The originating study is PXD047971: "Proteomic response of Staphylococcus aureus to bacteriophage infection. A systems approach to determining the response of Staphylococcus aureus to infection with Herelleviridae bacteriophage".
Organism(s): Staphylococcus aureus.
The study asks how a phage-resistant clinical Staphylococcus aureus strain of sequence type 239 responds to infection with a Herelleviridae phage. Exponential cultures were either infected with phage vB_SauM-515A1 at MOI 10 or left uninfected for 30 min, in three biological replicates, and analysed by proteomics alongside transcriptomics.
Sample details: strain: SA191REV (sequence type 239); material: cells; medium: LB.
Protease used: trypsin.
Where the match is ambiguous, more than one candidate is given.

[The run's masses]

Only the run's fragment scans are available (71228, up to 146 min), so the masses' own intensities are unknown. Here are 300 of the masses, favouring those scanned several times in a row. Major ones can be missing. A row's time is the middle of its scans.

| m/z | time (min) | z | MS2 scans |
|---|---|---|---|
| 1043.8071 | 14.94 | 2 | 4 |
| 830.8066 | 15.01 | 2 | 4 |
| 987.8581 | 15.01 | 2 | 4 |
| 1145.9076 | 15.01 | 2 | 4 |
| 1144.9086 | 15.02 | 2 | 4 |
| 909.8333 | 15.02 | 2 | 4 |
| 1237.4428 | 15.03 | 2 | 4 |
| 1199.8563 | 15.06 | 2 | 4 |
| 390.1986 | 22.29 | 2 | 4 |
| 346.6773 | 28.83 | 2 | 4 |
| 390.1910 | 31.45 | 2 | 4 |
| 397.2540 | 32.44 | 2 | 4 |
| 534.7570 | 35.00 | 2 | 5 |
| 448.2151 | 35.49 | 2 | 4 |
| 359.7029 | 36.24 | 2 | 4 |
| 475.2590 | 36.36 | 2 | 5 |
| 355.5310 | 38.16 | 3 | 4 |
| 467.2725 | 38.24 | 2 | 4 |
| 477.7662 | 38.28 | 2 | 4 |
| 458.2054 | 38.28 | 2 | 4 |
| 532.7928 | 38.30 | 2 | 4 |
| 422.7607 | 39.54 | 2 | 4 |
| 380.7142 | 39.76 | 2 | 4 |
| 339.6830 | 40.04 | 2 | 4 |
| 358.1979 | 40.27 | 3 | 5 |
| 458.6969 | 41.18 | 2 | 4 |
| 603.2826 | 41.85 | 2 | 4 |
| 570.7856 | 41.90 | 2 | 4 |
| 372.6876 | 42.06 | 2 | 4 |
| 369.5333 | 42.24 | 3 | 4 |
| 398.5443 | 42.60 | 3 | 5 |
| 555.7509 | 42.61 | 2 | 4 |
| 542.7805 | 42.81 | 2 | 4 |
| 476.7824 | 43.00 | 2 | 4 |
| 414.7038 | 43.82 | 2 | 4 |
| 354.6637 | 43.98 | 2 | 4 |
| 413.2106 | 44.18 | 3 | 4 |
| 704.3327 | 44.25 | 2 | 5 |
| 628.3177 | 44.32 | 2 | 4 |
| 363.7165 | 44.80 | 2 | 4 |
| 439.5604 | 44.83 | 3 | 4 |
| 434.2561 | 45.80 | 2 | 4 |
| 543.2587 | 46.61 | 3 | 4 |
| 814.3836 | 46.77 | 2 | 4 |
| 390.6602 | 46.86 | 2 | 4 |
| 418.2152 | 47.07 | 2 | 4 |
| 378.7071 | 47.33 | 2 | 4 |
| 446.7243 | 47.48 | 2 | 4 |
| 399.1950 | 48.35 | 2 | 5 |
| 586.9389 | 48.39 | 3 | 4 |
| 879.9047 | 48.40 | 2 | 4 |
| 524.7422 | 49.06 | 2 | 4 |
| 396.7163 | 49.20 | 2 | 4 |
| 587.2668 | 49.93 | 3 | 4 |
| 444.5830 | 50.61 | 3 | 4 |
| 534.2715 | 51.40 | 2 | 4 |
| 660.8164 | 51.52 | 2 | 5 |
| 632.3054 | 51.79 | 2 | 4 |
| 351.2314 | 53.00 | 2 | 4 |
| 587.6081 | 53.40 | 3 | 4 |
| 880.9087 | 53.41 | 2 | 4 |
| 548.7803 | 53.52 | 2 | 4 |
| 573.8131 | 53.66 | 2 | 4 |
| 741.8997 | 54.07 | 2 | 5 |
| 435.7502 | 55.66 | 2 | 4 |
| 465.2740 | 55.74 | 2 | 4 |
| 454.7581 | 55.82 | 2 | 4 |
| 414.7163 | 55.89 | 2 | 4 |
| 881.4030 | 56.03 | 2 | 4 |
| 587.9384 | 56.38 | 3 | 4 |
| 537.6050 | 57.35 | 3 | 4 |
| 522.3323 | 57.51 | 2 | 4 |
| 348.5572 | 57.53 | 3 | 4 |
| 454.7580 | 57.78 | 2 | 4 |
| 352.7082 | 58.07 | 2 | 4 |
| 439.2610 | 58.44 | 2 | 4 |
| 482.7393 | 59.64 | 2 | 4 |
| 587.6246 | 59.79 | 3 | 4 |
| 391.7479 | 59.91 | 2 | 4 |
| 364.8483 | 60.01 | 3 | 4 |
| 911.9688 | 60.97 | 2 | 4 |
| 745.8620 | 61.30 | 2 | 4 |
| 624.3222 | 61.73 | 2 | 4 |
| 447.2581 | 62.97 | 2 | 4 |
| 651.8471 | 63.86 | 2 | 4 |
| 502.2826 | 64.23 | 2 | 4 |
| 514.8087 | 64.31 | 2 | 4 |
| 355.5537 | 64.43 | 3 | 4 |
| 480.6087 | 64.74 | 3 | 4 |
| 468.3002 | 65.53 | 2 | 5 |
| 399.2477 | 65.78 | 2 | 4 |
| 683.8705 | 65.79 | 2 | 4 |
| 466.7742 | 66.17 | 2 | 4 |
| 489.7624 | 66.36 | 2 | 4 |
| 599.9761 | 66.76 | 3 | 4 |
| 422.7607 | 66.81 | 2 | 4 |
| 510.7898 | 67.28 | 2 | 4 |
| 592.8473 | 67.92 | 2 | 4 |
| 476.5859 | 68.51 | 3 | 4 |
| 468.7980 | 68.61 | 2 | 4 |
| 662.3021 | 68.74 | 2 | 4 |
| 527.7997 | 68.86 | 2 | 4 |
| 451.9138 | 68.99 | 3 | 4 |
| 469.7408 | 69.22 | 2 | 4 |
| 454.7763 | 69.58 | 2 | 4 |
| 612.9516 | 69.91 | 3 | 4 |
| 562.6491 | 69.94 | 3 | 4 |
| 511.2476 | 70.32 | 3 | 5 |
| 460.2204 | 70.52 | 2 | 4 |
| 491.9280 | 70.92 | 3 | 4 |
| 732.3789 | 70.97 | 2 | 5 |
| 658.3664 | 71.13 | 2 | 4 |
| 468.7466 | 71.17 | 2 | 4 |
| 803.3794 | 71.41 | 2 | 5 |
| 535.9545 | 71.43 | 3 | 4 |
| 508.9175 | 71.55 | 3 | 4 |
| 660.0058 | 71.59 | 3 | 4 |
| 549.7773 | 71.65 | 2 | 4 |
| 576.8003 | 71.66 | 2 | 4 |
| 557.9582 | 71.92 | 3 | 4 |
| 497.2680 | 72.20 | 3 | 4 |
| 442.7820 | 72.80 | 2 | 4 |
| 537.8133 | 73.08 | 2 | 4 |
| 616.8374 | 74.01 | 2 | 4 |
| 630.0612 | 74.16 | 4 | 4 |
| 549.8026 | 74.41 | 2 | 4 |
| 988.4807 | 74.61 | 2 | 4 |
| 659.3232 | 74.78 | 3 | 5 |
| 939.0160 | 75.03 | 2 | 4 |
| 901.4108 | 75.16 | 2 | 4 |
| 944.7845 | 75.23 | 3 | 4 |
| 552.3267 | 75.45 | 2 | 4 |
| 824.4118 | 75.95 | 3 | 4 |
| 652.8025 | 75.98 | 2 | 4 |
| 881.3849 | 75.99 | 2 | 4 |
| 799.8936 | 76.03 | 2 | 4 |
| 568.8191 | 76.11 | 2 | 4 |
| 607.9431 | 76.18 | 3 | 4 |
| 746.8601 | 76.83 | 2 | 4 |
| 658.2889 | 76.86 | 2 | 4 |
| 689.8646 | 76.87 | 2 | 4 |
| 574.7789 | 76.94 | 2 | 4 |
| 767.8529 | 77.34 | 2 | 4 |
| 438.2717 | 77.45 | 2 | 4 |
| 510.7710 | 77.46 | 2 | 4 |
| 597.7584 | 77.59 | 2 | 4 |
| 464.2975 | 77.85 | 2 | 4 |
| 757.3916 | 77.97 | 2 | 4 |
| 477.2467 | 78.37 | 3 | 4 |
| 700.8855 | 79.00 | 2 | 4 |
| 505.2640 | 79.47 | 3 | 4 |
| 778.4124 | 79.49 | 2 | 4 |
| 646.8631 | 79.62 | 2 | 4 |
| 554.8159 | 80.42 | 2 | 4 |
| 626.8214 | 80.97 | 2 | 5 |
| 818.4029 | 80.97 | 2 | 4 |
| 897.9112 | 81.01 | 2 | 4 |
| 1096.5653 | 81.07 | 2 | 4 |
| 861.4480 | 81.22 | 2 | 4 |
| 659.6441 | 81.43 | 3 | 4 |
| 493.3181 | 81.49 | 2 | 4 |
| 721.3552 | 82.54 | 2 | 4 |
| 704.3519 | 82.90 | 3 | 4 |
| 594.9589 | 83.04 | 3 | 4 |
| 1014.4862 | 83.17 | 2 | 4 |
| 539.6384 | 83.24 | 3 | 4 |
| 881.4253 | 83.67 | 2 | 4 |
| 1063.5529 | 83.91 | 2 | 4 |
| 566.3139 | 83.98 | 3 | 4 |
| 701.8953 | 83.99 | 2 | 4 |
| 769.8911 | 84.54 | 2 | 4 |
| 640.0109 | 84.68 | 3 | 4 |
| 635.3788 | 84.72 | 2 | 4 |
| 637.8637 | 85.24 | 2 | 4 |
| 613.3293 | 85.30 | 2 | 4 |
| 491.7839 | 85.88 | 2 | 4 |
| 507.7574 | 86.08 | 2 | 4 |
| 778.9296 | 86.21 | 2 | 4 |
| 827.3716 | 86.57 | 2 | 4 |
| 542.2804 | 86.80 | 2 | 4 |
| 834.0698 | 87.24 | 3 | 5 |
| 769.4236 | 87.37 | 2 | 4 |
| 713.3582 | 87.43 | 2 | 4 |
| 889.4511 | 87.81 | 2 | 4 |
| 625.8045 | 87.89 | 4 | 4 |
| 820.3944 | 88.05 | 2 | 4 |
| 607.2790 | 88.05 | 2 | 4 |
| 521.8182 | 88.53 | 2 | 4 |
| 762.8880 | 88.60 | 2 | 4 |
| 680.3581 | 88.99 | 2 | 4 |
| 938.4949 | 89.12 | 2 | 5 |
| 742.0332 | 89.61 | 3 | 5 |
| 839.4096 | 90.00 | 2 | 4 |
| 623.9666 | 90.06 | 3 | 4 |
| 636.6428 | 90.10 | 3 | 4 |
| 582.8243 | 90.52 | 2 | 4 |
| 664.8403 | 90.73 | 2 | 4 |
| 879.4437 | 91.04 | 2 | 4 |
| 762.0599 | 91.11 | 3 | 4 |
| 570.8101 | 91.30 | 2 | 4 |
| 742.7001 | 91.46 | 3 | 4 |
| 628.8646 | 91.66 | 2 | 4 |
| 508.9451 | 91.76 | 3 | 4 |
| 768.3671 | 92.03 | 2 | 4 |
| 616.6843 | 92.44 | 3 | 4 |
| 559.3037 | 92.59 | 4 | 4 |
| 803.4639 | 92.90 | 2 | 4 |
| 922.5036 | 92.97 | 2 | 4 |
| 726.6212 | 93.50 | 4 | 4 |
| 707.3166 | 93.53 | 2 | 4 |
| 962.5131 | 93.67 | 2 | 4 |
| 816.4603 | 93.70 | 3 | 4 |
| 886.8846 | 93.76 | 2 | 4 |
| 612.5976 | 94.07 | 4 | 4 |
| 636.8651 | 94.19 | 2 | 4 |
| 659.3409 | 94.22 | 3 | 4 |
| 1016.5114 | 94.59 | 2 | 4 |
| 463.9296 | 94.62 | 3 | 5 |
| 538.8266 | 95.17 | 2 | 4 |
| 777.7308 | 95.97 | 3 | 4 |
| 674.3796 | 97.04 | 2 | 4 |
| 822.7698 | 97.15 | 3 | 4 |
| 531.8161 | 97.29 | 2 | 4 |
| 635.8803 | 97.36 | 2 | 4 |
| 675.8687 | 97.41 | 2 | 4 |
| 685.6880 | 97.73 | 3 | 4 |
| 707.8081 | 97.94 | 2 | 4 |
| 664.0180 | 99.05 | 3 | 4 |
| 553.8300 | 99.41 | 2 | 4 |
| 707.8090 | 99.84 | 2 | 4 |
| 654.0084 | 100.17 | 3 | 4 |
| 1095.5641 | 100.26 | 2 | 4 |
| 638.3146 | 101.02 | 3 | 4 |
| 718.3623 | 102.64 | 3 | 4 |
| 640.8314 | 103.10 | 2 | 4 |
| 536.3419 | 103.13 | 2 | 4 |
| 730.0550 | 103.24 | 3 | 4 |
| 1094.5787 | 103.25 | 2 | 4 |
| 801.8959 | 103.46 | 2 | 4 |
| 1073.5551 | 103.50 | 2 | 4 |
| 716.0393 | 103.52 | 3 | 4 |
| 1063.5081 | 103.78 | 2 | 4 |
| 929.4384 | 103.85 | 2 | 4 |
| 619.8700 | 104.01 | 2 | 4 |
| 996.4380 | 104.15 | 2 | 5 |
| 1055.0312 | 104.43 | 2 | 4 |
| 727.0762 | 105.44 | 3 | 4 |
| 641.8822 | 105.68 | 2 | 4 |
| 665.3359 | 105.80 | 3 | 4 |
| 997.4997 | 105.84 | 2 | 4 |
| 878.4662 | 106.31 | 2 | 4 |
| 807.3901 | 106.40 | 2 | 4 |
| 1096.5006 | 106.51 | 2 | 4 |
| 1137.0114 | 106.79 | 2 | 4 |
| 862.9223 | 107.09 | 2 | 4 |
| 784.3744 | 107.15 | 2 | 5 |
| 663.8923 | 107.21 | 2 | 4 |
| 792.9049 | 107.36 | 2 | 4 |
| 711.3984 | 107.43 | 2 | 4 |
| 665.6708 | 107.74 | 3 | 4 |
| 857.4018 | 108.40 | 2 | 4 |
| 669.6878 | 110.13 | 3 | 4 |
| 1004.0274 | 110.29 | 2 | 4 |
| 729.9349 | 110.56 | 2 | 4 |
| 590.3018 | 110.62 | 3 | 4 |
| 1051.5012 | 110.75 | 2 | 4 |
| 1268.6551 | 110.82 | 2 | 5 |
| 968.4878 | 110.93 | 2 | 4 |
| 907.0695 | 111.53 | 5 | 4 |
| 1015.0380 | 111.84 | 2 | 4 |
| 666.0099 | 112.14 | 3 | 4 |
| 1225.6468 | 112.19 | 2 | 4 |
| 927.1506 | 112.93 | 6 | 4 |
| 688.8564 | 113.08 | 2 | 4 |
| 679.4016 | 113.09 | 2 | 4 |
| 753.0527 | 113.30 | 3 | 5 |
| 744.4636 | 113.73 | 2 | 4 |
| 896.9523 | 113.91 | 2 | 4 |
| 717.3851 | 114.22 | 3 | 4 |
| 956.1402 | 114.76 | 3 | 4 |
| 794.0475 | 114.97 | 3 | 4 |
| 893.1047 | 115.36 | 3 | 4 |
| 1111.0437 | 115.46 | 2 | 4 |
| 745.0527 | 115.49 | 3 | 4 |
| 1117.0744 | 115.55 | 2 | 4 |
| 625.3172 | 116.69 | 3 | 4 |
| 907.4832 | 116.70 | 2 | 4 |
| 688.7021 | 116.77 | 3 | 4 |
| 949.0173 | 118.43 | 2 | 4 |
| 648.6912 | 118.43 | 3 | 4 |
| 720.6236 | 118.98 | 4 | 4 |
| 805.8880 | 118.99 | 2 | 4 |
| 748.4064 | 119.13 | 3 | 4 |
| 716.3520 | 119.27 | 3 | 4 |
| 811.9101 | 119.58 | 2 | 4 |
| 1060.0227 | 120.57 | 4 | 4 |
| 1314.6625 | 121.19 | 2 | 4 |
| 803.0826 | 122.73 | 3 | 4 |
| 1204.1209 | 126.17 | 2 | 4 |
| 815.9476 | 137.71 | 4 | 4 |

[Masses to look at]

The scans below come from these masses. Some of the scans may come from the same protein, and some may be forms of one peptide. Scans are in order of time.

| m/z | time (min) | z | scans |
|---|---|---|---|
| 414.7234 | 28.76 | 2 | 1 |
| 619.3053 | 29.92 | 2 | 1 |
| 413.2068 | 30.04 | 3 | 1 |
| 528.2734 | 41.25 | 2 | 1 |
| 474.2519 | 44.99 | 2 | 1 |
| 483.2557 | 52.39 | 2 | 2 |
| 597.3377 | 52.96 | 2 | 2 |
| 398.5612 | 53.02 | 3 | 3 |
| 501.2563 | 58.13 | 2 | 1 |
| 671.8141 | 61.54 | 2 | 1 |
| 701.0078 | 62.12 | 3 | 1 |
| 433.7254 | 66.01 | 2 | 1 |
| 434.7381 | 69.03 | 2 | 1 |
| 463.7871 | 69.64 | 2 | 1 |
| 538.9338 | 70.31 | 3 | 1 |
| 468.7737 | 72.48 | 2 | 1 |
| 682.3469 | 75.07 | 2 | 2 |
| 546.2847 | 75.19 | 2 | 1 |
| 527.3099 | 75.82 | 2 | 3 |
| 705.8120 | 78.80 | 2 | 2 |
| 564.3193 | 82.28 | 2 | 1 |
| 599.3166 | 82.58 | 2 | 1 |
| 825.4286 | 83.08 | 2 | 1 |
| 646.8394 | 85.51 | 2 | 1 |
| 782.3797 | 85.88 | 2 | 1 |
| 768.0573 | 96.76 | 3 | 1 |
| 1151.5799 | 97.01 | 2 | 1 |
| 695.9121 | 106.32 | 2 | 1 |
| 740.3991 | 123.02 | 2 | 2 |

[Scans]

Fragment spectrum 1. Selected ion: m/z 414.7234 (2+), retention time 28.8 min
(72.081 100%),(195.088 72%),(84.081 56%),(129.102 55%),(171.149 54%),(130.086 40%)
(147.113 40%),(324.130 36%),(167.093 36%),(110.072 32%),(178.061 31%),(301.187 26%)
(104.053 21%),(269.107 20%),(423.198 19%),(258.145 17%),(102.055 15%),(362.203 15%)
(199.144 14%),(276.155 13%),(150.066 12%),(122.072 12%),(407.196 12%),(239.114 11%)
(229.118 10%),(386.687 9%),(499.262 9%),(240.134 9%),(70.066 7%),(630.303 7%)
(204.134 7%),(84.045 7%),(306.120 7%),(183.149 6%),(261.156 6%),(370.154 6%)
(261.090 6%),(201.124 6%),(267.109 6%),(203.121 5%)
Leading candidate: VVMHTNK, high, 99%
Source protein: Putative peptidyl-prolyl cis-trans isomerase (SAV0954, Q99VD4)
Annotated peaks: 72.081 [immonium V]; 84.081 [immonium K-NH3]; 104.053 [immonium M]; 110.072 [immonium H]; 129.102 [y1-H2O]; 130.086 [y1-NH3]; 147.113 [y1]; 171.149 [a2]; 199.144 [b2]; 261.156 [y2]; 362.203 [y3]; 370.154 [int MHT]; 499.262 [y4]; 630.303 [y5]

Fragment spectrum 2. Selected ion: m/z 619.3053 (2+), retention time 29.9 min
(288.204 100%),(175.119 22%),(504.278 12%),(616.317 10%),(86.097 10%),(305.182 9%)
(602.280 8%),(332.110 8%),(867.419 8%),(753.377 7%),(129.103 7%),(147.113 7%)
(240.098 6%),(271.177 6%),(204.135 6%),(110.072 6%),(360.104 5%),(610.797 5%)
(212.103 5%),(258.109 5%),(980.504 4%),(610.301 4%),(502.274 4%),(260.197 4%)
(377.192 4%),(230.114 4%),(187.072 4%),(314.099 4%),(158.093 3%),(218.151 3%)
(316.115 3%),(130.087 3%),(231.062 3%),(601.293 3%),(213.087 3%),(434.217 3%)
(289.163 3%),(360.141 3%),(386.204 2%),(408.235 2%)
Leading candidate: QEINHNNVNR, high, 99%
Source protein: RNA-binding transcriptional accessory protein (yhgF, A0A0G2LUY7)
Annotated peaks: 86.097 [immonium L/I]; 110.072 [immonium H]; 158.093 [y1-NH3]; 175.119 [y1]; 230.114 [a2]; 240.098 [b2-H2O]; 258.109 [b2]; 289.163 [y2]; 377.192 [y6²⁺]; 434.217 [y7²⁺]; 502.274 [y4]; 610.301 [parent-H2O²⁺]; 610.797 [parent-NH3²⁺]; 616.317 [y5]; 753.377 [y6]; 867.419 [y7]; 980.504 [y8]

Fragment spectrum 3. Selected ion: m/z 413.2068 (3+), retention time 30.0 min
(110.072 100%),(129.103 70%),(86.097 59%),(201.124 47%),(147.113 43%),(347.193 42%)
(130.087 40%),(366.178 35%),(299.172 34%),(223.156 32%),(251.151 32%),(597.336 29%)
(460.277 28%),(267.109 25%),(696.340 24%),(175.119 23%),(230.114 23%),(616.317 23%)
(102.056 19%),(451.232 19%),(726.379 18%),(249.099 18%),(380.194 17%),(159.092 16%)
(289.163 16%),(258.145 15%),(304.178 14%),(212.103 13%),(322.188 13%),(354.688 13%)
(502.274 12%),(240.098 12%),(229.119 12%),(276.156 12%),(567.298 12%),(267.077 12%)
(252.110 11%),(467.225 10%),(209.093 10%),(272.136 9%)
Same neutral mass as scan 2, in a different charge state and at about the same time. Recurring here: that scan's y1, y2, y4 and y5.
Leading candidate: QEINHNNVNR, fairly high, 90%
Source protein: RNA-binding transcriptional accessory protein (yhgF, A0A0G2LUY7)
Annotated peaks: 86.097 [immonium L/I]; 102.056 [immonium E]; 110.072 [immonium H]; 175.119 [y1]; 230.114 [a2]; 240.098 [b2-H2O]; 272.136 [y2-NH3]; 289.163 [y2]; 467.225 [b4-H2O]; 502.274 [y4]; 616.317 [y5]

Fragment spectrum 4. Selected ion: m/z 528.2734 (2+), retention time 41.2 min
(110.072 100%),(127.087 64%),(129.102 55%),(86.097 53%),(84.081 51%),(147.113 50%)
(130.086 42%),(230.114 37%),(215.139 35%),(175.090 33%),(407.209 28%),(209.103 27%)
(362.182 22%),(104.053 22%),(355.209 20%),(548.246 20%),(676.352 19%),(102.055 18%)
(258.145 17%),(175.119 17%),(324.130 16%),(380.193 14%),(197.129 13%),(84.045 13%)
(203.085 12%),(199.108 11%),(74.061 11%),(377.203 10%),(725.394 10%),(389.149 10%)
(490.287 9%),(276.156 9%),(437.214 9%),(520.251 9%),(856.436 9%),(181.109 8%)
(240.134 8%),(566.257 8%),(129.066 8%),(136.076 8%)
Leading candidate: EIHADLTEK, high, 99%
Source protein: RNA-binding transcriptional accessory protein (yhgF, A0A0G2LUY7)
Annotated peaks: 74.061 [immonium T]; 84.045 [immonium E-H2O]; 84.081 [immonium K-NH3]; 86.097 [immonium L/I]; 102.055 [a1]; 110.072 [immonium H]; 129.102 [y1-H2O]; 130.086 [y1-NH3]; 147.113 [y1]; 181.109 [int HA-CO]; 209.103 [int HA]; 215.139 [a2]; 258.145 [y2-H2O]; 276.156 [y2]; 324.130 [int HAD]; 362.182 [b3-H2O]; 377.203 [y3]; 380.193 [b3]; 407.209 [y7²⁺]; 437.214 [int IHAD]; 490.287 [y4]; 548.246 [b5-H2O]; 566.257 [b5]; 676.352 [y6]

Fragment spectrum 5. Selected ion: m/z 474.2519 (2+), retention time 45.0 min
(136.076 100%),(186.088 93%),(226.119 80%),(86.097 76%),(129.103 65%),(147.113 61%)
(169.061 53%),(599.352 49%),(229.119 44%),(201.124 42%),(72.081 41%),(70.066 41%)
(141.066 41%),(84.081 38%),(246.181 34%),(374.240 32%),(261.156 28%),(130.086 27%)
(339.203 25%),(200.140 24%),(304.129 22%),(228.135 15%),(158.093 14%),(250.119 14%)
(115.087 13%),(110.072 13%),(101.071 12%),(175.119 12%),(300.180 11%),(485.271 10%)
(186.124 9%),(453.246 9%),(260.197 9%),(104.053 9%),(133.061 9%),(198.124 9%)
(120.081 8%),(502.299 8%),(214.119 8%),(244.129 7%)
Leading candidate: ANYPQLNK, high, 99%
Source protein: Putative peptidyl-prolyl cis-trans isomerase (SAV0954, Q99VD4)
Annotated peaks: 70.066 [immonium P]; 84.081 [immonium K-NH3]; 86.097 [immonium L/I]; 101.071 [immonium Q]; 129.103 [y1-H2O]; 130.086 [y1-NH3]; 136.076 [immonium Y]; 147.113 [y1]; 158.093 [a2]; 169.061 [b2-NH3]; 186.088 [b2]; 198.124 [int PQ-CO]; 200.140 [int LN-CO]; 226.119 [int PQ]; 228.135 [int LN]; 244.129 [y2-NH3]; 261.156 [y2]; 300.180 [y5²⁺]; 339.203 [int PQL]; 374.240 [y3]; 453.246 [int PQLN]; 485.271 [y4-NH3]; 502.299 [y4]; 599.352 [y5]

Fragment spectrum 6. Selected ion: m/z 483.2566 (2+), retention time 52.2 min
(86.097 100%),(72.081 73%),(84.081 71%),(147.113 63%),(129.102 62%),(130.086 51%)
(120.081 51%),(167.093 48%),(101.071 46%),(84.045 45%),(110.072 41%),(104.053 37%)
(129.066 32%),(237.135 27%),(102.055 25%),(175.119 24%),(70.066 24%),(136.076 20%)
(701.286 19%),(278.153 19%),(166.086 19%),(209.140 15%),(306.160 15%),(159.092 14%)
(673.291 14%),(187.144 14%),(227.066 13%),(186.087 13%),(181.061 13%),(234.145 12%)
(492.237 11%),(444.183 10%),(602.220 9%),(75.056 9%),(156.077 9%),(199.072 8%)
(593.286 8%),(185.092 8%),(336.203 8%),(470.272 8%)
Leading candidate: [Gln->pyro-Glu]-QDGLVHVSK, high, 98%
Source protein: RNA-binding transcriptional accessory protein (yhgF, A0A0G2LUY7)
Annotated peaks: 72.081 [immonium V]; 84.045 [a1]; 84.081 [immonium K-NH3]; 86.097 [immonium L/I]; 101.071 [immonium Q]; 110.072 [immonium H]; 129.102 [y1-H2O]; 130.086 [y1-NH3]; 147.113 [y1]; 199.072 [a2]; 227.066 [b2]; 234.145 [y2]; 336.203 [int VHV]; 470.272 [y4]

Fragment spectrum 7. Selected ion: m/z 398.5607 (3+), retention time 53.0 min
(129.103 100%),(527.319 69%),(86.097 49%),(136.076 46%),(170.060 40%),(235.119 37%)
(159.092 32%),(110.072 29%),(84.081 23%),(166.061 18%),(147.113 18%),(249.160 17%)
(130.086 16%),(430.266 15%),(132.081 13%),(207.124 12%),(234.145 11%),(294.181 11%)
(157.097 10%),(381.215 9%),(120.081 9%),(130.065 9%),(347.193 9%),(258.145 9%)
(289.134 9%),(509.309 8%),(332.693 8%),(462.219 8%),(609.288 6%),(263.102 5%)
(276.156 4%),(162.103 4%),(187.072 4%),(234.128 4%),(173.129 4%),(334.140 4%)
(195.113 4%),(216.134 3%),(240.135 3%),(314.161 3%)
Leading candidate: GVIYPHPPVSK, high, 99%
Source protein: RNA-binding transcriptional accessory protein (yhgF, A0A0G2LUY7)
Annotated peaks: 84.081 [immonium K-NH3]; 86.097 [immonium L/I]; 110.072 [immonium H]; 129.103 [a2]; 130.086 [y1-NH3]; 136.076 [immonium Y]; 147.113 [y1]; 157.097 [b2]; 195.113 [int PP]; 207.124 [y4-NH3²⁺]; 216.134 [y2-H2O]; 234.145 [y2]; 235.119 [int PH]; 294.181 [int PPV]; 332.693 [y6²⁺]; 381.215 [y7²⁺]; 430.266 [y4]; 509.309 [y5-H2O]; 527.319 [y5]

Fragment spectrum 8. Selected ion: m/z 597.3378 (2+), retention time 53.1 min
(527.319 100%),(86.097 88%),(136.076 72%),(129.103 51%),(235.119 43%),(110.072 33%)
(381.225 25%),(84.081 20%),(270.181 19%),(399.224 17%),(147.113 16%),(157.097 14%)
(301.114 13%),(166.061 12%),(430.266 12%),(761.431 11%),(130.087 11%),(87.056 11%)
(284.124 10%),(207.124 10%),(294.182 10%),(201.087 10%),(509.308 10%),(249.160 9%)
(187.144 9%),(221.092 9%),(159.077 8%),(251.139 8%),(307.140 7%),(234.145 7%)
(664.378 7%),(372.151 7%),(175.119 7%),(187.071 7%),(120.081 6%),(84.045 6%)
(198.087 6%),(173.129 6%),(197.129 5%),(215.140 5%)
Same neutral mass as scan 7, in a different charge state and at about the same time. Recurring here: that scan's b2, y1, y2, y4 and y5.
Leading candidate: GVIYPHPPVSK, high, 99%
Source protein: RNA-binding transcriptional accessory protein (yhgF, A0A0G2LUY7)
Annotated peaks: 84.081 [immonium K-NH3]; 86.097 [immonium L/I]; 110.072 [immonium H]; 129.103 [a2]; 130.087 [y1-NH3]; 136.076 [immonium Y]; 147.113 [y1]; 157.097 [b2]; 197.129 [int PV]; 207.124 [int PH-CO]; 234.145 [y2]; 235.119 [int PH]; 270.181 [b3]; 294.182 [int PPV]; 430.266 [y4]; 509.308 [y5-H2O]; 527.319 [y5]; 664.378 [y6]; 761.431 [y7]

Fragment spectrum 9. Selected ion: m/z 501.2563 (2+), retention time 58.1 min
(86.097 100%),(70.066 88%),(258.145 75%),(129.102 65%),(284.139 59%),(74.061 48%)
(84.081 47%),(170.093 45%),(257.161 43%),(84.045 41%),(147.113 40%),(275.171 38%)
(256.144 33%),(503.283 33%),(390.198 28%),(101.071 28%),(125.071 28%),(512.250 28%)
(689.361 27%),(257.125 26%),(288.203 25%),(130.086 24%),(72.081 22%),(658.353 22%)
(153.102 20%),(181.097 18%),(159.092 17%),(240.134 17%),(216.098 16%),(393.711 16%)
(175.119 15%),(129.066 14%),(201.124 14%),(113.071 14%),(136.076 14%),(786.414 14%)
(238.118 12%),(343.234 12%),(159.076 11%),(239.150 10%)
Leading candidate: GGTPWLDQK, high, 99%
Source protein: Putative peptidyl-prolyl cis-trans isomerase (SAV0954, Q99VD4)
Annotated peaks: 70.066 [immonium P]; 74.061 [immonium T]; 84.045 [immonium Q-NH3]; 84.081 [immonium K-NH3]; 86.097 [immonium L/I]; 101.071 [immonium Q]; 129.102 [y1-H2O]; 130.086 [y1-NH3]; 147.113 [y1]; 159.076 [int GT]; 159.092 [immonium W]; 216.098 [b3]; 256.144 [int PW-CO]; 257.161 [y2-H2O]; 258.145 [y2-NH3]; 275.171 [y2]; 284.139 [int PW]; 390.198 [y3]; 393.711 [y6²⁺]; 503.283 [y4]; 512.250 [int PWLD]; 689.361 [y5]; 786.414 [y6]

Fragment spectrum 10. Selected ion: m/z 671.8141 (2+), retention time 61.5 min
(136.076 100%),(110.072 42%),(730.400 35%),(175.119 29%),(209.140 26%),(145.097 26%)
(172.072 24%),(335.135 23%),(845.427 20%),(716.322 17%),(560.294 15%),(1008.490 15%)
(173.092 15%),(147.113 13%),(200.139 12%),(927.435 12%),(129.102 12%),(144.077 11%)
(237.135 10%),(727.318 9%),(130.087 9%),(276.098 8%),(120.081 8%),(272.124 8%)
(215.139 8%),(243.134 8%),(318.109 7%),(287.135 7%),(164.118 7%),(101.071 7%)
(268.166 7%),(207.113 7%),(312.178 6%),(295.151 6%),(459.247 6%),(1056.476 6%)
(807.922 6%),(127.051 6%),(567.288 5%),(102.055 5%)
Leading candidate: NGYYDGITFHR, high, 99%
Source protein: Putative peptidyl-prolyl cis-trans isomerase (SAV0954, Q99VD4)
Annotated peaks: 110.072 [immonium H]; 120.081 [immonium F]; 136.076 [immonium Y]; 144.077 [a2]; 172.072 [b2]; 175.119 [y1]; 215.139 [int IT]; 295.151 [y2-NH3]; 312.178 [y2]; 318.109 [b3-NH3]; 335.135 [b3]; 459.247 [y3]; 560.294 [y4]; 730.400 [y6]; 845.427 [y7]; 1008.490 [y8]
Probable co-eluting peptide: ATLESLC[Carbamidomethyl]YQTR, charge 2, m/z 671.33; its peaks: 173.092 [b2]; 567.288 [y4]; 727.318 [y5]; 927.435 [y7]; 1056.476 [y8]

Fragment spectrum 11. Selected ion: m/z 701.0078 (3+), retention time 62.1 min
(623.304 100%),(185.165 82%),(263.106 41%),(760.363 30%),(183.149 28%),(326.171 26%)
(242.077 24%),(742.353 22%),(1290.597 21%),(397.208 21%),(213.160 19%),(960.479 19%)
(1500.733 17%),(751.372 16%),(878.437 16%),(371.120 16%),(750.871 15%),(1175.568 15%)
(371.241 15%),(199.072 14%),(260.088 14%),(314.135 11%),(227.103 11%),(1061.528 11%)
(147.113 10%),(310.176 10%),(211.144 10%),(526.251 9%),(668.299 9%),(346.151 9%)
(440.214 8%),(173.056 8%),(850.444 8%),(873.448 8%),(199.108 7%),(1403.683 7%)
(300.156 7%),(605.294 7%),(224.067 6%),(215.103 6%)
Leading candidate: IVDGSEPLDNTSIHPESYK, high, 99%
Source protein: RNA-binding transcriptional accessory protein (yhgF, A0A0G2LUY7)
Annotated peaks: 147.113 [y1]; 173.056 [int DG]; 183.149 [int PL-CO]; 185.165 [a2]; 199.108 [y3²⁺]; 211.144 [int PL]; 213.160 [b2]; 215.103 [int VD]; 227.103 [int EP]; 242.077 [int DGS-H2O]; 260.088 [int DGS]; 310.176 [y2]; 314.135 [int SEP]; 326.171 [int PLD]; 397.208 [y3]; 440.214 [int PLDN]; 526.251 [y4]; 605.294 [y5-H2O]; 623.304 [y5]; 742.353 [y6-H2O]; 750.871 [y13²⁺]; 751.372 [y13²⁺ isotope]; 760.363 [y6]; 873.448 [y7]; 960.479 [y8]; 1061.528 [y9]; 1175.568 [y10]; 1290.597 [y11]; 1403.683 [y12]; 1500.733 [y13]

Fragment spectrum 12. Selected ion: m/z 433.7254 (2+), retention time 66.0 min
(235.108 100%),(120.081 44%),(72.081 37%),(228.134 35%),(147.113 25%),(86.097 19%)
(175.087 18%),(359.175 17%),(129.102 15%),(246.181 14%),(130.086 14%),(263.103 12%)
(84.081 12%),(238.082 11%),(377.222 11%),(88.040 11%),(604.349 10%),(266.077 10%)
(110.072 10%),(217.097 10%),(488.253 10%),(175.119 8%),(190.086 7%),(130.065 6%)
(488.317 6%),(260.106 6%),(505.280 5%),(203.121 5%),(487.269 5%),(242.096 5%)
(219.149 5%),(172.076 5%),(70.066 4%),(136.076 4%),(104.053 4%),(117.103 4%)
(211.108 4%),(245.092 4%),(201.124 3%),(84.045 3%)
Leading candidate: DFVQMVK, fairly high, 95%
Source protein: RNA-binding transcriptional accessory protein (yhgF, A0A0G2LUY7)
Annotated peaks: 72.081 [immonium V]; 84.045 [immonium Q-NH3]; 84.081 [immonium K-NH3]; 88.040 [a1]; 104.053 [immonium M]; 120.081 [immonium F]; 129.102 [y1-H2O]; 130.086 [y1-NH3]; 147.113 [y1]; 228.134 [int VQ]; 235.108 [a2]; 245.092 [b2-H2O]; 246.181 [y2]; 260.106 [int QM]; 263.103 [b2]; 359.175 [int VQM]; 377.222 [y3]; 487.269 [y4-H2O]; 488.253 [y4-NH3]; 505.280 [y4]; 604.349 [y5]

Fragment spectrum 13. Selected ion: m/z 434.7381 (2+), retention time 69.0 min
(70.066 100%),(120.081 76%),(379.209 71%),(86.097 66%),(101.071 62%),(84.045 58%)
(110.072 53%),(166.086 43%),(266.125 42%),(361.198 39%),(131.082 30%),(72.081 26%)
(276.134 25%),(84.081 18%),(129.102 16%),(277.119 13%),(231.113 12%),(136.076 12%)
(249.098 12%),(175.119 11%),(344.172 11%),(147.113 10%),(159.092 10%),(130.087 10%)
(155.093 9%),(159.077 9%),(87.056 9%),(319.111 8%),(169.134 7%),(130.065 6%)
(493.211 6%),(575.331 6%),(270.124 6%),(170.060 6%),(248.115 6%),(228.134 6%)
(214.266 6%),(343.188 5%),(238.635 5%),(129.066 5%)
Leading candidate: HQLPVQF, high, 98%
Source protein: RNA-binding transcriptional accessory protein (yhgF, A0A0G2LUY7)
Annotated peaks: 70.066 [immonium P]; 72.081 [immonium V]; 84.045 [immonium Q-NH3]; 86.097 [immonium L/I]; 101.071 [immonium Q]; 110.072 [immonium H]; 120.081 [immonium F]; 166.086 [y1]; 228.134 [int VQ]; 238.635 [b4²⁺]; 248.115 [b2-H2O]; 249.098 [b2-NH3]; 266.125 [b2]; 276.134 [y2-H2O]; 277.119 [y2-NH3]; 361.198 [b3-H2O]; 379.209 [b3]; 575.331 [b5]

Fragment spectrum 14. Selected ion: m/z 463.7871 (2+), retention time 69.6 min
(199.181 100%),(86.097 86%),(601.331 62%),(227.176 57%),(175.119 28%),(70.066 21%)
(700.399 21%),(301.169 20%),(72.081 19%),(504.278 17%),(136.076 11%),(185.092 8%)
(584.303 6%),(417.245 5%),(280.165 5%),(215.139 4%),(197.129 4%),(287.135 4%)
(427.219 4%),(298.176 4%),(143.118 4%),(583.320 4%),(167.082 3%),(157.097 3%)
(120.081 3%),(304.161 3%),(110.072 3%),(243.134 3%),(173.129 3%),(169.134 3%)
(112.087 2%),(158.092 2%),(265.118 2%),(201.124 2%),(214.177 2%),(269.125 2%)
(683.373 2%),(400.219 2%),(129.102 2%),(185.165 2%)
Leading candidate: LIVPSIER, high, 99%
Source protein: RNA-binding transcriptional accessory protein (yhgF, A0A0G2LUY7)
Annotated peaks: 70.066 [immonium P]; 72.081 [immonium V]; 86.097 [immonium L/I]; 112.087 [immonium R-NH3]; 157.097 [int PS-CO]; 158.092 [y1-NH3]; 167.082 [int PS-H2O]; 169.134 [int VP-CO]; 173.129 [int SI-CO]; 175.119 [y1]; 185.092 [int PS]; 197.129 [int VP]; 199.181 [a2]; 201.124 [int SI]; 215.139 [int IE-CO]; 227.176 [b2]; 243.134 [int IE]; 280.165 [int PSI-H2O]; 287.135 [y2-NH3]; 298.176 [int PSI]; 301.169 [y5²⁺]; 304.161 [y2]; 400.219 [y3-NH3]; 417.245 [y3]; 427.219 [int PSIE]; 504.278 [y4]; 583.320 [y5-H2O]; 584.303 [y5-NH3]; 601.331 [y5]; 683.373 [y6-NH3]; 700.399 [y6]

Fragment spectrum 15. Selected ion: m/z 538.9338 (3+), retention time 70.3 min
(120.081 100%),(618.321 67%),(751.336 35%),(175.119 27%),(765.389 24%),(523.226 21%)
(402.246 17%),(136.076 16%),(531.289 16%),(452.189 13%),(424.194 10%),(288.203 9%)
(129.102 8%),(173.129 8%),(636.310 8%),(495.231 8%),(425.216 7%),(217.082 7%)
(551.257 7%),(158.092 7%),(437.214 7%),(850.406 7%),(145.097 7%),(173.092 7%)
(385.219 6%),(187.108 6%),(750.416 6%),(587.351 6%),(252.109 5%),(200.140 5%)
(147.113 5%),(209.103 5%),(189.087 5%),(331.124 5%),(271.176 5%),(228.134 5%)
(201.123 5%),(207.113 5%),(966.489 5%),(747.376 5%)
Leading candidate: AENHAIDVFSENLR, high, 99%
Source protein: RNA-binding transcriptional accessory protein (yhgF, A0A0G2LUY7)
Annotated peaks: 120.081 [immonium F]; 158.092 [y1-NH3]; 173.092 [a2]; 175.119 [y1]; 189.087 [int SE-CO]; 200.140 [int NL-CO]; 209.103 [int HA]; 217.082 [int SE]; 228.134 [int NL]; 252.109 [int NH]; 271.176 [y2-NH3]; 288.203 [y2]; 331.124 [int SEN]; 385.219 [y3-NH3]; 402.246 [y3]; 424.194 [a4]; 437.214 [int HAID]; 452.189 [b4]; 495.231 [a5]; 523.226 [b5]; 531.289 [y4]; 618.321 [y5]; 636.310 [b6]; 747.376 [y6-H2O]; 751.336 [b7]; 765.389 [y6]; 850.406 [b8]

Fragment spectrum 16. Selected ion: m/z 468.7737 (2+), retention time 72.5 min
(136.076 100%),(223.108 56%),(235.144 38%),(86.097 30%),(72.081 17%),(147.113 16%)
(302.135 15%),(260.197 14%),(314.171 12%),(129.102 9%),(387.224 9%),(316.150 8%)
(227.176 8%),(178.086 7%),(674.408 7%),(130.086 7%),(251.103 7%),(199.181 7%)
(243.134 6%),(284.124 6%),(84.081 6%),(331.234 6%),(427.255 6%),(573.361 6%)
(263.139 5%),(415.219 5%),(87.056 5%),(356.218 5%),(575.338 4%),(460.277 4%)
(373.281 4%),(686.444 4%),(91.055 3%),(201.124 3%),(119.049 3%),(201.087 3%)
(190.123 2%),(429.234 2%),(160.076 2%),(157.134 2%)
Leading candidate: SYILEAIK, high, 99%
Source protein: RNA-binding transcriptional accessory protein (yhgF, A0A0G2LUY7)
Annotated peaks: 84.081 [immonium K-NH3]; 86.097 [immonium L/I]; 129.102 [y1-H2O]; 130.086 [y1-NH3]; 136.076 [immonium Y]; 147.113 [y1]; 199.181 [int IL-CO]; 201.087 [int EA]; 223.108 [a2]; 227.176 [int IL]; 243.134 [int LE]; 251.103 [b2]; 260.197 [y2]; 314.171 [int LEA]; 331.234 [y3]; 356.218 [int ILE]; 427.255 [int ILEA]; 460.277 [y4]; 573.361 [y5]; 686.444 [y6]

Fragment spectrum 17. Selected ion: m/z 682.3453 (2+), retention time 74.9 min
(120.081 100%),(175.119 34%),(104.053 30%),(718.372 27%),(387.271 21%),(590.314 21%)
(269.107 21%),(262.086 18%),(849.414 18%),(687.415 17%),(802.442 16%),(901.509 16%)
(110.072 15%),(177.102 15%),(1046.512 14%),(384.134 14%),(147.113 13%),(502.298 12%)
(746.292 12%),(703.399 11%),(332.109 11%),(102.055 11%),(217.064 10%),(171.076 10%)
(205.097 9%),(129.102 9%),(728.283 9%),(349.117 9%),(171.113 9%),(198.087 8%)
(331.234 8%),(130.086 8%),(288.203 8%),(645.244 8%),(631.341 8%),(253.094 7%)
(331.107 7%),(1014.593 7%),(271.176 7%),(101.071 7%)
Leading candidate: LGFGGNDLGSDALK, fairly high, 90%
Source protein: RNA-binding transcriptional accessory protein (yhgF, A0A0G2LUY7)
Annotated peaks: 120.081 [immonium F]; 129.102 [y1-H2O]; 130.086 [y1-NH3]; 147.113 [y1]; 171.113 [b2]; 331.234 [y3]; 590.314 [y6]; 703.399 [y7]; 1046.512 [y11]
Probable co-eluting peptide: MHDFNTMSTEMSEDVIR, charge 3, m/z 681.63; its peaks: 175.119 [y1]; 269.107 [b2]; 288.203 [y2]; 384.134 [b3]; 387.271 [y3]; 502.298 [y4]; 631.341 [y5]; 645.244 [b5]; 718.372 [y6]; 746.292 [b6]; 849.414 [y7]

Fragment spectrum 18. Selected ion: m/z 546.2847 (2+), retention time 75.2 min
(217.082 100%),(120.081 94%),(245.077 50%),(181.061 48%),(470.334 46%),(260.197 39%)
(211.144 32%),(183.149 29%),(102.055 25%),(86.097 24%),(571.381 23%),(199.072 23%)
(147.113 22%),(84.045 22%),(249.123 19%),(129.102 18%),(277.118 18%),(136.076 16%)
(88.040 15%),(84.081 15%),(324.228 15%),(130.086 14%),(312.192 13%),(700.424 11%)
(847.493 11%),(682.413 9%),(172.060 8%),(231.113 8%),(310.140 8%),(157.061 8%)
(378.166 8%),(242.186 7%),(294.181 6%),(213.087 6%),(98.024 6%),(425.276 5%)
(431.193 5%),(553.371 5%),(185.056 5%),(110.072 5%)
Leading candidate: DEFETPILK, high, 99%
Source protein: RNA-binding transcriptional accessory protein (yhgF, A0A0G2LUY7)
Annotated peaks: 84.045 [immonium E-H2O]; 84.081 [immonium K-NH3]; 86.097 [immonium L/I]; 88.040 [a1]; 102.055 [immonium E]; 120.081 [immonium F]; 129.102 [y1-H2O]; 130.086 [y1-NH3]; 147.113 [y1]; 183.149 [int PI-CO]; 211.144 [int PI]; 217.082 [a2]; 242.186 [y2-H2O]; 245.077 [b2]; 249.123 [int EF-CO]; 260.197 [y2]; 277.118 [int EF]; 294.181 [int TPI-H2O]; 312.192 [int TPI]; 324.228 [int PIL]; 378.166 [int FET]; 425.276 [int TPIL]; 470.334 [y4]; 553.371 [y5-H2O]; 571.381 [y5]; 682.413 [y6-H2O]; 700.424 [y6]; 847.493 [y7]

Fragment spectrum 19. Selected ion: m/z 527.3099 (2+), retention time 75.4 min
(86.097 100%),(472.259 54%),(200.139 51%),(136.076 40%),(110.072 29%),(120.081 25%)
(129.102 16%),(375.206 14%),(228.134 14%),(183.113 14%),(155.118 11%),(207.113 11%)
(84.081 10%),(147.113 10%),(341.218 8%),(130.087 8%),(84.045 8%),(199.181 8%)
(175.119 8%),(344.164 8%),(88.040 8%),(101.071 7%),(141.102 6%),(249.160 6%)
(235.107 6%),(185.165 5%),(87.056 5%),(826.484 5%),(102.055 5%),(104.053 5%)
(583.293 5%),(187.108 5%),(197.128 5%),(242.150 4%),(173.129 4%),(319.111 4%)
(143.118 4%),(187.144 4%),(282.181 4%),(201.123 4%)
Leading candidate: NLLLQPPMK, high, 99%
Source protein: RNA-binding transcriptional accessory protein (yhgF, A0A0G2LUY7)
Annotated peaks: 84.045 [immonium Q-NH3]; 84.081 [immonium K-NH3]; 86.097 [immonium L/I]; 87.056 [a1]; 101.071 [immonium Q]; 104.053 [immonium M]; 129.102 [y1-H2O]; 130.087 [y1-NH3]; 147.113 [y1]; 200.139 [a2]; 228.134 [b2]; 242.150 [int LQ]; 341.218 [b3]; 375.206 [y3]; 472.259 [y4]; 583.293 [y5-NH3]; 826.484 [y7]

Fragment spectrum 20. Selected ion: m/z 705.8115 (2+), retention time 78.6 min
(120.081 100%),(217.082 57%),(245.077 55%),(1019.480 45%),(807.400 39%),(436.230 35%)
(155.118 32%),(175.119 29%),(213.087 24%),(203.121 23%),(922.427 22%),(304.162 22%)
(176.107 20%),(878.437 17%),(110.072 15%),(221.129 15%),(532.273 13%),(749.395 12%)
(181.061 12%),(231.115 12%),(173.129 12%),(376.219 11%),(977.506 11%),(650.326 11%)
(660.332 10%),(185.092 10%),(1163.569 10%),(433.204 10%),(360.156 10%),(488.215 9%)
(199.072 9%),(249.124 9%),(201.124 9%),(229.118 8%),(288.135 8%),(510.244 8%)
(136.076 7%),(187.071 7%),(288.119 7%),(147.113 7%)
Leading candidate: DEFPDFQVEER, high, 99%
Source protein: RNA-binding transcriptional accessory protein (yhgF, A0A0G2LUY7)
Annotated peaks: 120.081 [immonium F]; 175.119 [y1]; 185.092 [int PD-CO]; 201.124 [int VE-CO]; 213.087 [int PD]; 217.082 [a2]; 229.118 [int VE]; 245.077 [b2]; 304.162 [y2]; 360.156 [int FPD]; 433.204 [y3]; 488.215 [int PDFQ]; 510.244 [y8²⁺]; 532.273 [y4]; 660.332 [y5]; 807.400 [y6]; 922.427 [y7]; 1019.480 [y8]
Probable co-eluting peptide: FTGEVEVVDGGFR, charge 2, m/z 706.35; its peaks: 249.124 [b2]; 436.230 [y4]; 650.326 [y6]; 749.395 [y7]; 878.437 [y8]; 977.506 [y9]; 1163.569 [y11]

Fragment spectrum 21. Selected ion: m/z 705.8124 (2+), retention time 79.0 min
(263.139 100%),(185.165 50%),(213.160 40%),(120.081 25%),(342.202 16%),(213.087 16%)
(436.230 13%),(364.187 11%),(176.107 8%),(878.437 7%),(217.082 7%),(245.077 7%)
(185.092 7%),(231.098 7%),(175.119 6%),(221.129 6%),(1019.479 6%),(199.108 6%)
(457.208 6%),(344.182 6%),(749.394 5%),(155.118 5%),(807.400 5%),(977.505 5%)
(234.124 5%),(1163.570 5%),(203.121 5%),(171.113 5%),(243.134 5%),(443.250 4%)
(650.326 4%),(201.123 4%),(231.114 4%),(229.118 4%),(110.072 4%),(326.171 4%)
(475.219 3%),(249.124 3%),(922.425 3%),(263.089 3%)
Same precursor as scan 20 and at about the same time. Shared peaks include that scan's b2, y1, y6, y7 and y8.
Leading candidate: DEFPDFQVEER, fairly high, 90%
Source protein: RNA-binding transcriptional accessory protein (yhgF, A0A0G2LUY7)
Annotated peaks: 120.081 [immonium F]; 175.119 [y1]; 217.082 [a2]; 245.077 [b2]; 807.400 [y6]; 922.425 [y7]; 1019.479 [y8]
Probable co-eluting peptide: FTGEVEVVDGGFR, charge 2, m/z 706.35; its peaks: 249.124 [b2]; 436.230 [y4]; 650.326 [y6]; 749.394 [y7]; 878.437 [y8]; 977.505 [y9]; 1163.570 [y11]

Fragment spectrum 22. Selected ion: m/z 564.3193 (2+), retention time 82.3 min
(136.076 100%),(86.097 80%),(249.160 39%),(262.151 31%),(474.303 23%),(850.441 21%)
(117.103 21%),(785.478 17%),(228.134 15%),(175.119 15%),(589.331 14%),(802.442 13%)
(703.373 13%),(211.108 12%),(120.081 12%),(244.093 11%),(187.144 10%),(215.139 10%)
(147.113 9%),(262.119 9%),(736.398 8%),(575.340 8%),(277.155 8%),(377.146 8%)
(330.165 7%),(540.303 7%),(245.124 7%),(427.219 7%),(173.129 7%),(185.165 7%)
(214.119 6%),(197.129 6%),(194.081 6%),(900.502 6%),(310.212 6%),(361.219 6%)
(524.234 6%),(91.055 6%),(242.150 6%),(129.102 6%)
Leading candidate: VQDPLSELVK, fairly high, 90%
Source protein: RNA-binding transcriptional accessory protein (yhgF, A0A0G2LUY7)
Annotated peaks: 86.097 [immonium L/I]; 129.102 [y1-H2O]; 147.113 [y1]; 211.108 [b2-NH3]; 228.134 [b2]; 330.165 [int LSE]; 427.219 [int PLSE]; 540.303 [int PLSEL]; 575.340 [y5]; 785.478 [y7]; 900.502 [y8]

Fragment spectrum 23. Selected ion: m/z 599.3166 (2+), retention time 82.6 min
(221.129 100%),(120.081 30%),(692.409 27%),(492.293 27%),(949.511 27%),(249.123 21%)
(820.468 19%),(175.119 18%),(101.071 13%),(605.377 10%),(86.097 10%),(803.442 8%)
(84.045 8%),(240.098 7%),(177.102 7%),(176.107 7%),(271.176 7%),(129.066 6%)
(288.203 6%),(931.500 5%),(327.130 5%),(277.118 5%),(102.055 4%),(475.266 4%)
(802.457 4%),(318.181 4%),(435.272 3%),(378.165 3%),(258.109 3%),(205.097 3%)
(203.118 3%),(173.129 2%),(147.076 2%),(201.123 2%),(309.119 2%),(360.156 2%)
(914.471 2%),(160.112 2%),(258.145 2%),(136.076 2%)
Leading candidate: TFEQSIGFLR, high, 99%
Source protein: RNA-binding transcriptional accessory protein (yhgF, A0A0G2LUY7)
Annotated peaks: 84.045 [immonium E-H2O]; 86.097 [immonium L/I]; 101.071 [immonium Q]; 102.055 [immonium E]; 120.081 [immonium F]; 173.129 [int SI-CO]; 175.119 [y1]; 177.102 [int GF-CO]; 201.123 [int SI]; 205.097 [int GF]; 221.129 [a2]; 240.098 [int EQ-H2O]; 249.123 [b2]; 258.109 [int EQ]; 258.145 [int SIG]; 271.176 [y2-NH3]; 277.118 [int FE]; 288.203 [y2]; 318.181 [int IGF]; 360.156 [b3-H2O]; 378.165 [b3]; 435.272 [y3]; 492.293 [y4]; 605.377 [y5]; 692.409 [y6]; 802.457 [y7-H2O]; 803.442 [y7-NH3]; 820.468 [y7]; 931.500 [y8-H2O]; 949.511 [y8]

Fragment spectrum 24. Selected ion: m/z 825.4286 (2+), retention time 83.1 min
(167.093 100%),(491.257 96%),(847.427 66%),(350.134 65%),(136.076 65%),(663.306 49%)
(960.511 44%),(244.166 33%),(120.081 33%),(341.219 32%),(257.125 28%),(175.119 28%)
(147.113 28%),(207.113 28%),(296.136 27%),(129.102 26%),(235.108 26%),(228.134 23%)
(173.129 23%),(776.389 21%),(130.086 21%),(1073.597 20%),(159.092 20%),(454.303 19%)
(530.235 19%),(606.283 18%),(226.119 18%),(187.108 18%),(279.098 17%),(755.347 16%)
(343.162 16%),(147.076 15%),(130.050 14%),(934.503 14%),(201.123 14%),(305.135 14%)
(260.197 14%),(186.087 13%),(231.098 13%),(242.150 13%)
Leading candidate: AYDVQLIAIGN[Deamidated]GTASR, high, 99%
Source protein: RNA-binding transcriptional accessory protein (yhgF, A0A0G2LUY7)
Annotated peaks: 136.076 [immonium Y]; 175.119 [y1]; 207.113 [a2]; 228.134 [int VQ]; 235.108 [b2]; 242.150 [int QL]; 279.098 [int YD]; 341.219 [int VQL]; 343.162 [int DVQ]; 350.134 [b3]; 454.303 [int VQLI]; 491.257 [y5]; 606.283 [y6]; 663.306 [y7]; 776.389 [y8]; 847.427 [y9]; 960.511 [y10]; 1073.597 [y11]

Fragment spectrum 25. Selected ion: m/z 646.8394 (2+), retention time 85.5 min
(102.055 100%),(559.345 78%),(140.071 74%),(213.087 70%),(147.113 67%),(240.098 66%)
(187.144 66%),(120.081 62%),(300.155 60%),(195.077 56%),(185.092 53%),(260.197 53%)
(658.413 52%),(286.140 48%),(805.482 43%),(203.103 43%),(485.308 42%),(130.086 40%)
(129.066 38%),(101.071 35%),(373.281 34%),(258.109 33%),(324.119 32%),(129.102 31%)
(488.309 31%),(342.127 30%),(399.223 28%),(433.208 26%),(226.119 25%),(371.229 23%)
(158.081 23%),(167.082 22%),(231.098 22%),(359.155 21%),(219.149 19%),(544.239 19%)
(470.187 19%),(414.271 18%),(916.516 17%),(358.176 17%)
Leading candidate: ETEQFVADLIK, high, 99%
Source protein: RNA-binding transcriptional accessory protein (yhgF, A0A0G2LUY7)
Annotated peaks: 101.071 [immonium Q]; 102.055 [a1]; 120.081 [immonium F]; 129.102 [y1-H2O]; 130.086 [y1-NH3]; 147.113 [y1]; 203.103 [a2]; 213.087 [b2-H2O]; 231.098 [b2]; 240.098 [int EQ-H2O]; 258.109 [int EQ]; 260.197 [y2]; 286.140 [int VAD]; 300.155 [int ADL]; 342.127 [b3-H2O]; 359.155 [int TEQ]; 373.281 [y3]; 399.223 [int VADL]; 433.208 [int FVAD]; 470.187 [b4-H2O]; 488.309 [y4]; 559.345 [y5]; 658.413 [y6]; 805.482 [y7]; 916.516 [y8-NH3]

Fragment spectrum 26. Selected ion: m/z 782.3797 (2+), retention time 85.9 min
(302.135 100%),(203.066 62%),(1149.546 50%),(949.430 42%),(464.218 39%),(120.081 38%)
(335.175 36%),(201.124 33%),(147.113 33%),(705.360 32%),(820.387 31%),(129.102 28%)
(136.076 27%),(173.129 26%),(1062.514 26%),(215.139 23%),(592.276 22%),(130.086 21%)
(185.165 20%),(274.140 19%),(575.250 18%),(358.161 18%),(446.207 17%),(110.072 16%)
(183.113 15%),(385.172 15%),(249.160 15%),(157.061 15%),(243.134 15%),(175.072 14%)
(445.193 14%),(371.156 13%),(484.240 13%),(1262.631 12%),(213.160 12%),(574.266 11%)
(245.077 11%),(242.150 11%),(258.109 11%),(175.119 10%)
Leading candidate: SDVLSIEDLQEGMK, high, 99%
Source protein: RNA-binding transcriptional accessory protein (yhgF, A0A0G2LUY7)
Annotated peaks: 129.102 [y1-H2O]; 130.086 [y1-NH3]; 147.113 [y1]; 173.129 [int LS-CO]; 175.072 [a2]; 183.113 [int LS-H2O]; 185.165 [int VL-CO]; 201.124 [int LS]; 203.066 [b2]; 213.160 [int VL]; 215.139 [int IE-CO]; 242.150 [int LQ]; 243.134 [int IE]; 245.077 [int ED]; 258.109 [int QE]; 274.140 [a3]; 302.135 [b3]; 335.175 [y3]; 358.161 [int IED]; 445.193 [int SIED]; 446.207 [y4-H2O]; 464.218 [y4]; 484.240 [b5-H2O]; 574.266 [y5-H2O]; 575.250 [y5-NH3]; 592.276 [y5]; 705.360 [y6]; 820.387 [y7]; 949.430 [y8]; 1062.514 [y9]; 1149.546 [y10]; 1262.631 [y11]

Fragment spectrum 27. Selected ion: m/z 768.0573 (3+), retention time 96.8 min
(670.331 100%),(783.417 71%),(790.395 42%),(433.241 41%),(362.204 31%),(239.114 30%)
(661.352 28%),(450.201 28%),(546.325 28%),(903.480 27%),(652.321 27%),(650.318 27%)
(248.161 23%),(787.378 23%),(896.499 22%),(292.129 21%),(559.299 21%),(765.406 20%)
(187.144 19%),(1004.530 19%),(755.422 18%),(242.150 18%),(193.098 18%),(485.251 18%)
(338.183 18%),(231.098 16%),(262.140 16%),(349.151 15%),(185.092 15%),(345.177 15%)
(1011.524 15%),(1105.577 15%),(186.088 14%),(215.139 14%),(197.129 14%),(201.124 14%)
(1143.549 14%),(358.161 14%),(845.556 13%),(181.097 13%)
Leading candidate: HTVFGQIIDGETTLEDIANTK, high, 99%
Source protein: Putative peptidyl-prolyl cis-trans isomerase (SAV0954, Q99VD4)
Annotated peaks: 186.088 [int GQ]; 187.144 [int TL-CO]; 197.129 [int TL-H2O]; 201.124 [int TV]; 215.139 [int TL]; 231.098 [int ET]; 239.114 [b2]; 242.150 [int QI]; 248.161 [y2]; 338.183 [b3]; 345.177 [y3-NH3]; 358.161 [int LED]; 362.204 [y3]; 433.241 [y4]; 485.251 [b4]; 546.325 [y5]; 652.321 [b6-H2O]; 661.352 [y6]; 670.331 [b6]; 755.422 [a7]; 765.406 [b7-H2O]; 783.417 [b7]; 790.395 [y7]; 896.499 [b8]; 903.480 [y8]; 1004.530 [y9]; 1011.524 [b9]; 1105.577 [y10]

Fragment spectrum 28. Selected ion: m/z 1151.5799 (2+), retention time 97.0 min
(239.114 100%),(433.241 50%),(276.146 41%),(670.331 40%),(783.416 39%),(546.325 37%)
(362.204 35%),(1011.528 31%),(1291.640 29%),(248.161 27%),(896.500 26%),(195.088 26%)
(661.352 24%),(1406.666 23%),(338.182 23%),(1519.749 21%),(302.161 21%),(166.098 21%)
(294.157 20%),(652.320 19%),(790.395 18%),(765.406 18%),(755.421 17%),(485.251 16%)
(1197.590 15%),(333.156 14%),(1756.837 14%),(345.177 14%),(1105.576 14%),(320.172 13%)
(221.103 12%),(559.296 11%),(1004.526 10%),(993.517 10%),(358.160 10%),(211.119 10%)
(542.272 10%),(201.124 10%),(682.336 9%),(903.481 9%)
The same neutral mass as scan 27, at another charge and at about the same time. Recurring here: scan 27's y3, y4, y5, y6, y7, y8, y9 and y10.
Leading candidate: HTVFGQIIDGETTLEDIANTK, high, 99%
Source protein: Putative peptidyl-prolyl cis-trans isomerase (SAV0954, Q99VD4)
Annotated peaks: 201.124 [int TV]; 211.119 [a2]; 221.103 [b2-H2O]; 239.114 [b2]; 248.161 [y2]; 320.172 [b3-H2O]; 333.156 [int FGQ]; 338.182 [b3]; 345.177 [y3-NH3]; 358.160 [int LED]; 362.204 [y3]; 433.241 [y4]; 485.251 [b4]; 542.272 [b5]; 546.325 [y5]; 652.320 [b6-H2O]; 661.352 [y6]; 670.331 [b6]; 755.421 [a7]; 765.406 [b7-H2O]; 783.416 [b7]; 790.395 [y7]; 896.500 [b8]; 903.481 [y8]; 993.517 [b9-H2O]; 1004.526 [y9]; 1011.528 [b9]; 1105.576 [y10]; 1197.590 [b11]; 1291.640 [y12]; 1406.666 [y13]; 1519.749 [y14]; 1756.837 [b16]

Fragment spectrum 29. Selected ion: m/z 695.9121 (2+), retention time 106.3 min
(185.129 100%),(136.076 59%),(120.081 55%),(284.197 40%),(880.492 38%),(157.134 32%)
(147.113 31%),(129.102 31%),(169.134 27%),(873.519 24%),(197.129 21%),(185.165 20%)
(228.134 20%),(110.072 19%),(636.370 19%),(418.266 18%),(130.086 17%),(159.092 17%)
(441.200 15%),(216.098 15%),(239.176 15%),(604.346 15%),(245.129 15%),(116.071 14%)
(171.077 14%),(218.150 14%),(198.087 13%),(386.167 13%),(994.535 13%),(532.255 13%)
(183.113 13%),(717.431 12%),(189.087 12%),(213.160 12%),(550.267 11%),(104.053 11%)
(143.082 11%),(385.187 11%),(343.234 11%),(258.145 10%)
Leading candidate: LAVINPFGTFIAK, fairly high, 90%
Source protein: RNA-binding transcriptional accessory protein (yhgF, A0A0G2LUY7)
Annotated peaks: 120.081 [immonium F]; 129.102 [y1-H2O]; 130.086 [y1-NH3]; 147.113 [y1]; 157.134 [a2]; 185.129 [b2]; 185.165 [int VI-CO]; 213.160 [int VI]; 218.150 [y2]; 228.134 [int IN]; 245.129 [int PF]; 284.197 [b3]; 550.267 [int PFGTF]; 636.370 [y6]; 880.492 [y8]; 994.535 [y9]

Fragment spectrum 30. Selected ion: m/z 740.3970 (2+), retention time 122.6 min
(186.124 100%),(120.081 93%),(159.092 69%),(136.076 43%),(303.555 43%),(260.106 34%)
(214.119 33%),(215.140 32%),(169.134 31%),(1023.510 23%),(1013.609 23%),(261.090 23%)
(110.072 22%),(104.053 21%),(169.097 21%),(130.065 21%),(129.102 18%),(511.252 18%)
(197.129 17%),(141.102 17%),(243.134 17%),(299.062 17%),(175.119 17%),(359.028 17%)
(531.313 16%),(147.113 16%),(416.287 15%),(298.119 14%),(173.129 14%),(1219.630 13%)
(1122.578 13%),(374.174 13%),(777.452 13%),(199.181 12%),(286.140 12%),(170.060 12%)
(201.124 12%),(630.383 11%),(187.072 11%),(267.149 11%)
Leading candidate: NVVDFGAFVDIGVK, fairly high, 90%
Source protein: RNA-binding transcriptional accessory protein (yhgF, A0A0G2LUY7)
Annotated peaks: 120.081 [immonium F]; 129.102 [y1-H2O]; 147.113 [y1]; 186.124 [a2]; 214.119 [b2]; 286.140 [int DIG]; 416.287 [y4]; 531.313 [y5]; 630.383 [y6]; 777.452 [y7]

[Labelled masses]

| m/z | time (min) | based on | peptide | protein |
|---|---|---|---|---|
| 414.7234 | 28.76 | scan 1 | VVMHTNK | SAV0954 |
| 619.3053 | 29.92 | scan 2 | QEINHNNVNR | yhgF |
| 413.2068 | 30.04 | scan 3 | QEINHNNVNR | yhgF |
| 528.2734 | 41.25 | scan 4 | EIHADLTEK | yhgF |
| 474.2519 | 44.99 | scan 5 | ANYPQLNK | SAV0954 |
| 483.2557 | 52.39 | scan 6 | [Gln->pyro-Glu]-QDGLVHVSK | yhgF |
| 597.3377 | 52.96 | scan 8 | GVIYPHPPVSK | yhgF |
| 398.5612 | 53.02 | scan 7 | GVIYPHPPVSK | yhgF |
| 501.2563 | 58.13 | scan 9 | GGTPWLDQK | SAV0954 |
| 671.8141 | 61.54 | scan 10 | NGYYDGITFHR | SAV0954 |
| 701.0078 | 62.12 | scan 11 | IVDGSEPLDNTSIHPESYK | yhgF |
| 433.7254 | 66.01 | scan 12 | DFVQMVK | yhgF |
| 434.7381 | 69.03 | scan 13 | HQLPVQF | yhgF |
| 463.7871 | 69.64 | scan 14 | LIVPSIER | yhgF |
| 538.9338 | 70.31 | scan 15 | AENHAIDVFSENLR | yhgF |
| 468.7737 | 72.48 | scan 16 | SYILEAIK | yhgF |
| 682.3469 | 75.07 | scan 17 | LGFGGNDLGSDALK | yhgF |
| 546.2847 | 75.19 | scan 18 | DEFETPILK | yhgF |
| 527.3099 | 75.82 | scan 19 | NLLLQPPMK | yhgF |
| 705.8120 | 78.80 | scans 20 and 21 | DEFPDFQVEER | yhgF |
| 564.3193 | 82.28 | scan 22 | VQDPLSELVK | yhgF |
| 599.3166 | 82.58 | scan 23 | TFEQSIGFLR | yhgF |
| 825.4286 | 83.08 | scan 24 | AYDVQLIAIGN[Deamidated]GTASR | yhgF |
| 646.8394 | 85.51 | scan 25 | ETEQFVADLIK | yhgF |
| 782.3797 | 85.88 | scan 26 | SDVLSIEDLQEGMK | yhgF |
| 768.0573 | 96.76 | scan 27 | HTVFGQIIDGETTLEDIANTK | SAV0954 |
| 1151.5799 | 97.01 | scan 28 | HTVFGQIIDGETTLEDIANTK | SAV0954 |
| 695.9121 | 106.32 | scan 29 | LAVINPFGTFIAK | yhgF |
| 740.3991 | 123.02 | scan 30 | NVVDFGAFVDIGVK | yhgF |

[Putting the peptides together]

- Scans 1, 5, 9, 10, 27 and 28: 5 peptides of Putative peptidyl-prolyl cis-trans isomerase (SAV0954, Q99VD4). These scans cover residues 2-9, 18-24, 49-59 and 148-177 of its 197 residues.
- Scans 2, 3, 4, 6, 7, 8, 11, 12, 13, 14, 15, 16, 17, 18, 19, 20, 21, 22, 23, 24, 25, 26, 29 and 30: 21 peptides of RNA-binding transcriptional accessory protein (yhgF, A0A0G2LUY7). These scans cover residues 251-268, 274-313, 330-353, 360-393, 395-401, 420-430, 439-448, 535-563, 572-585, 623-645 and 652-674 of its 716 residues.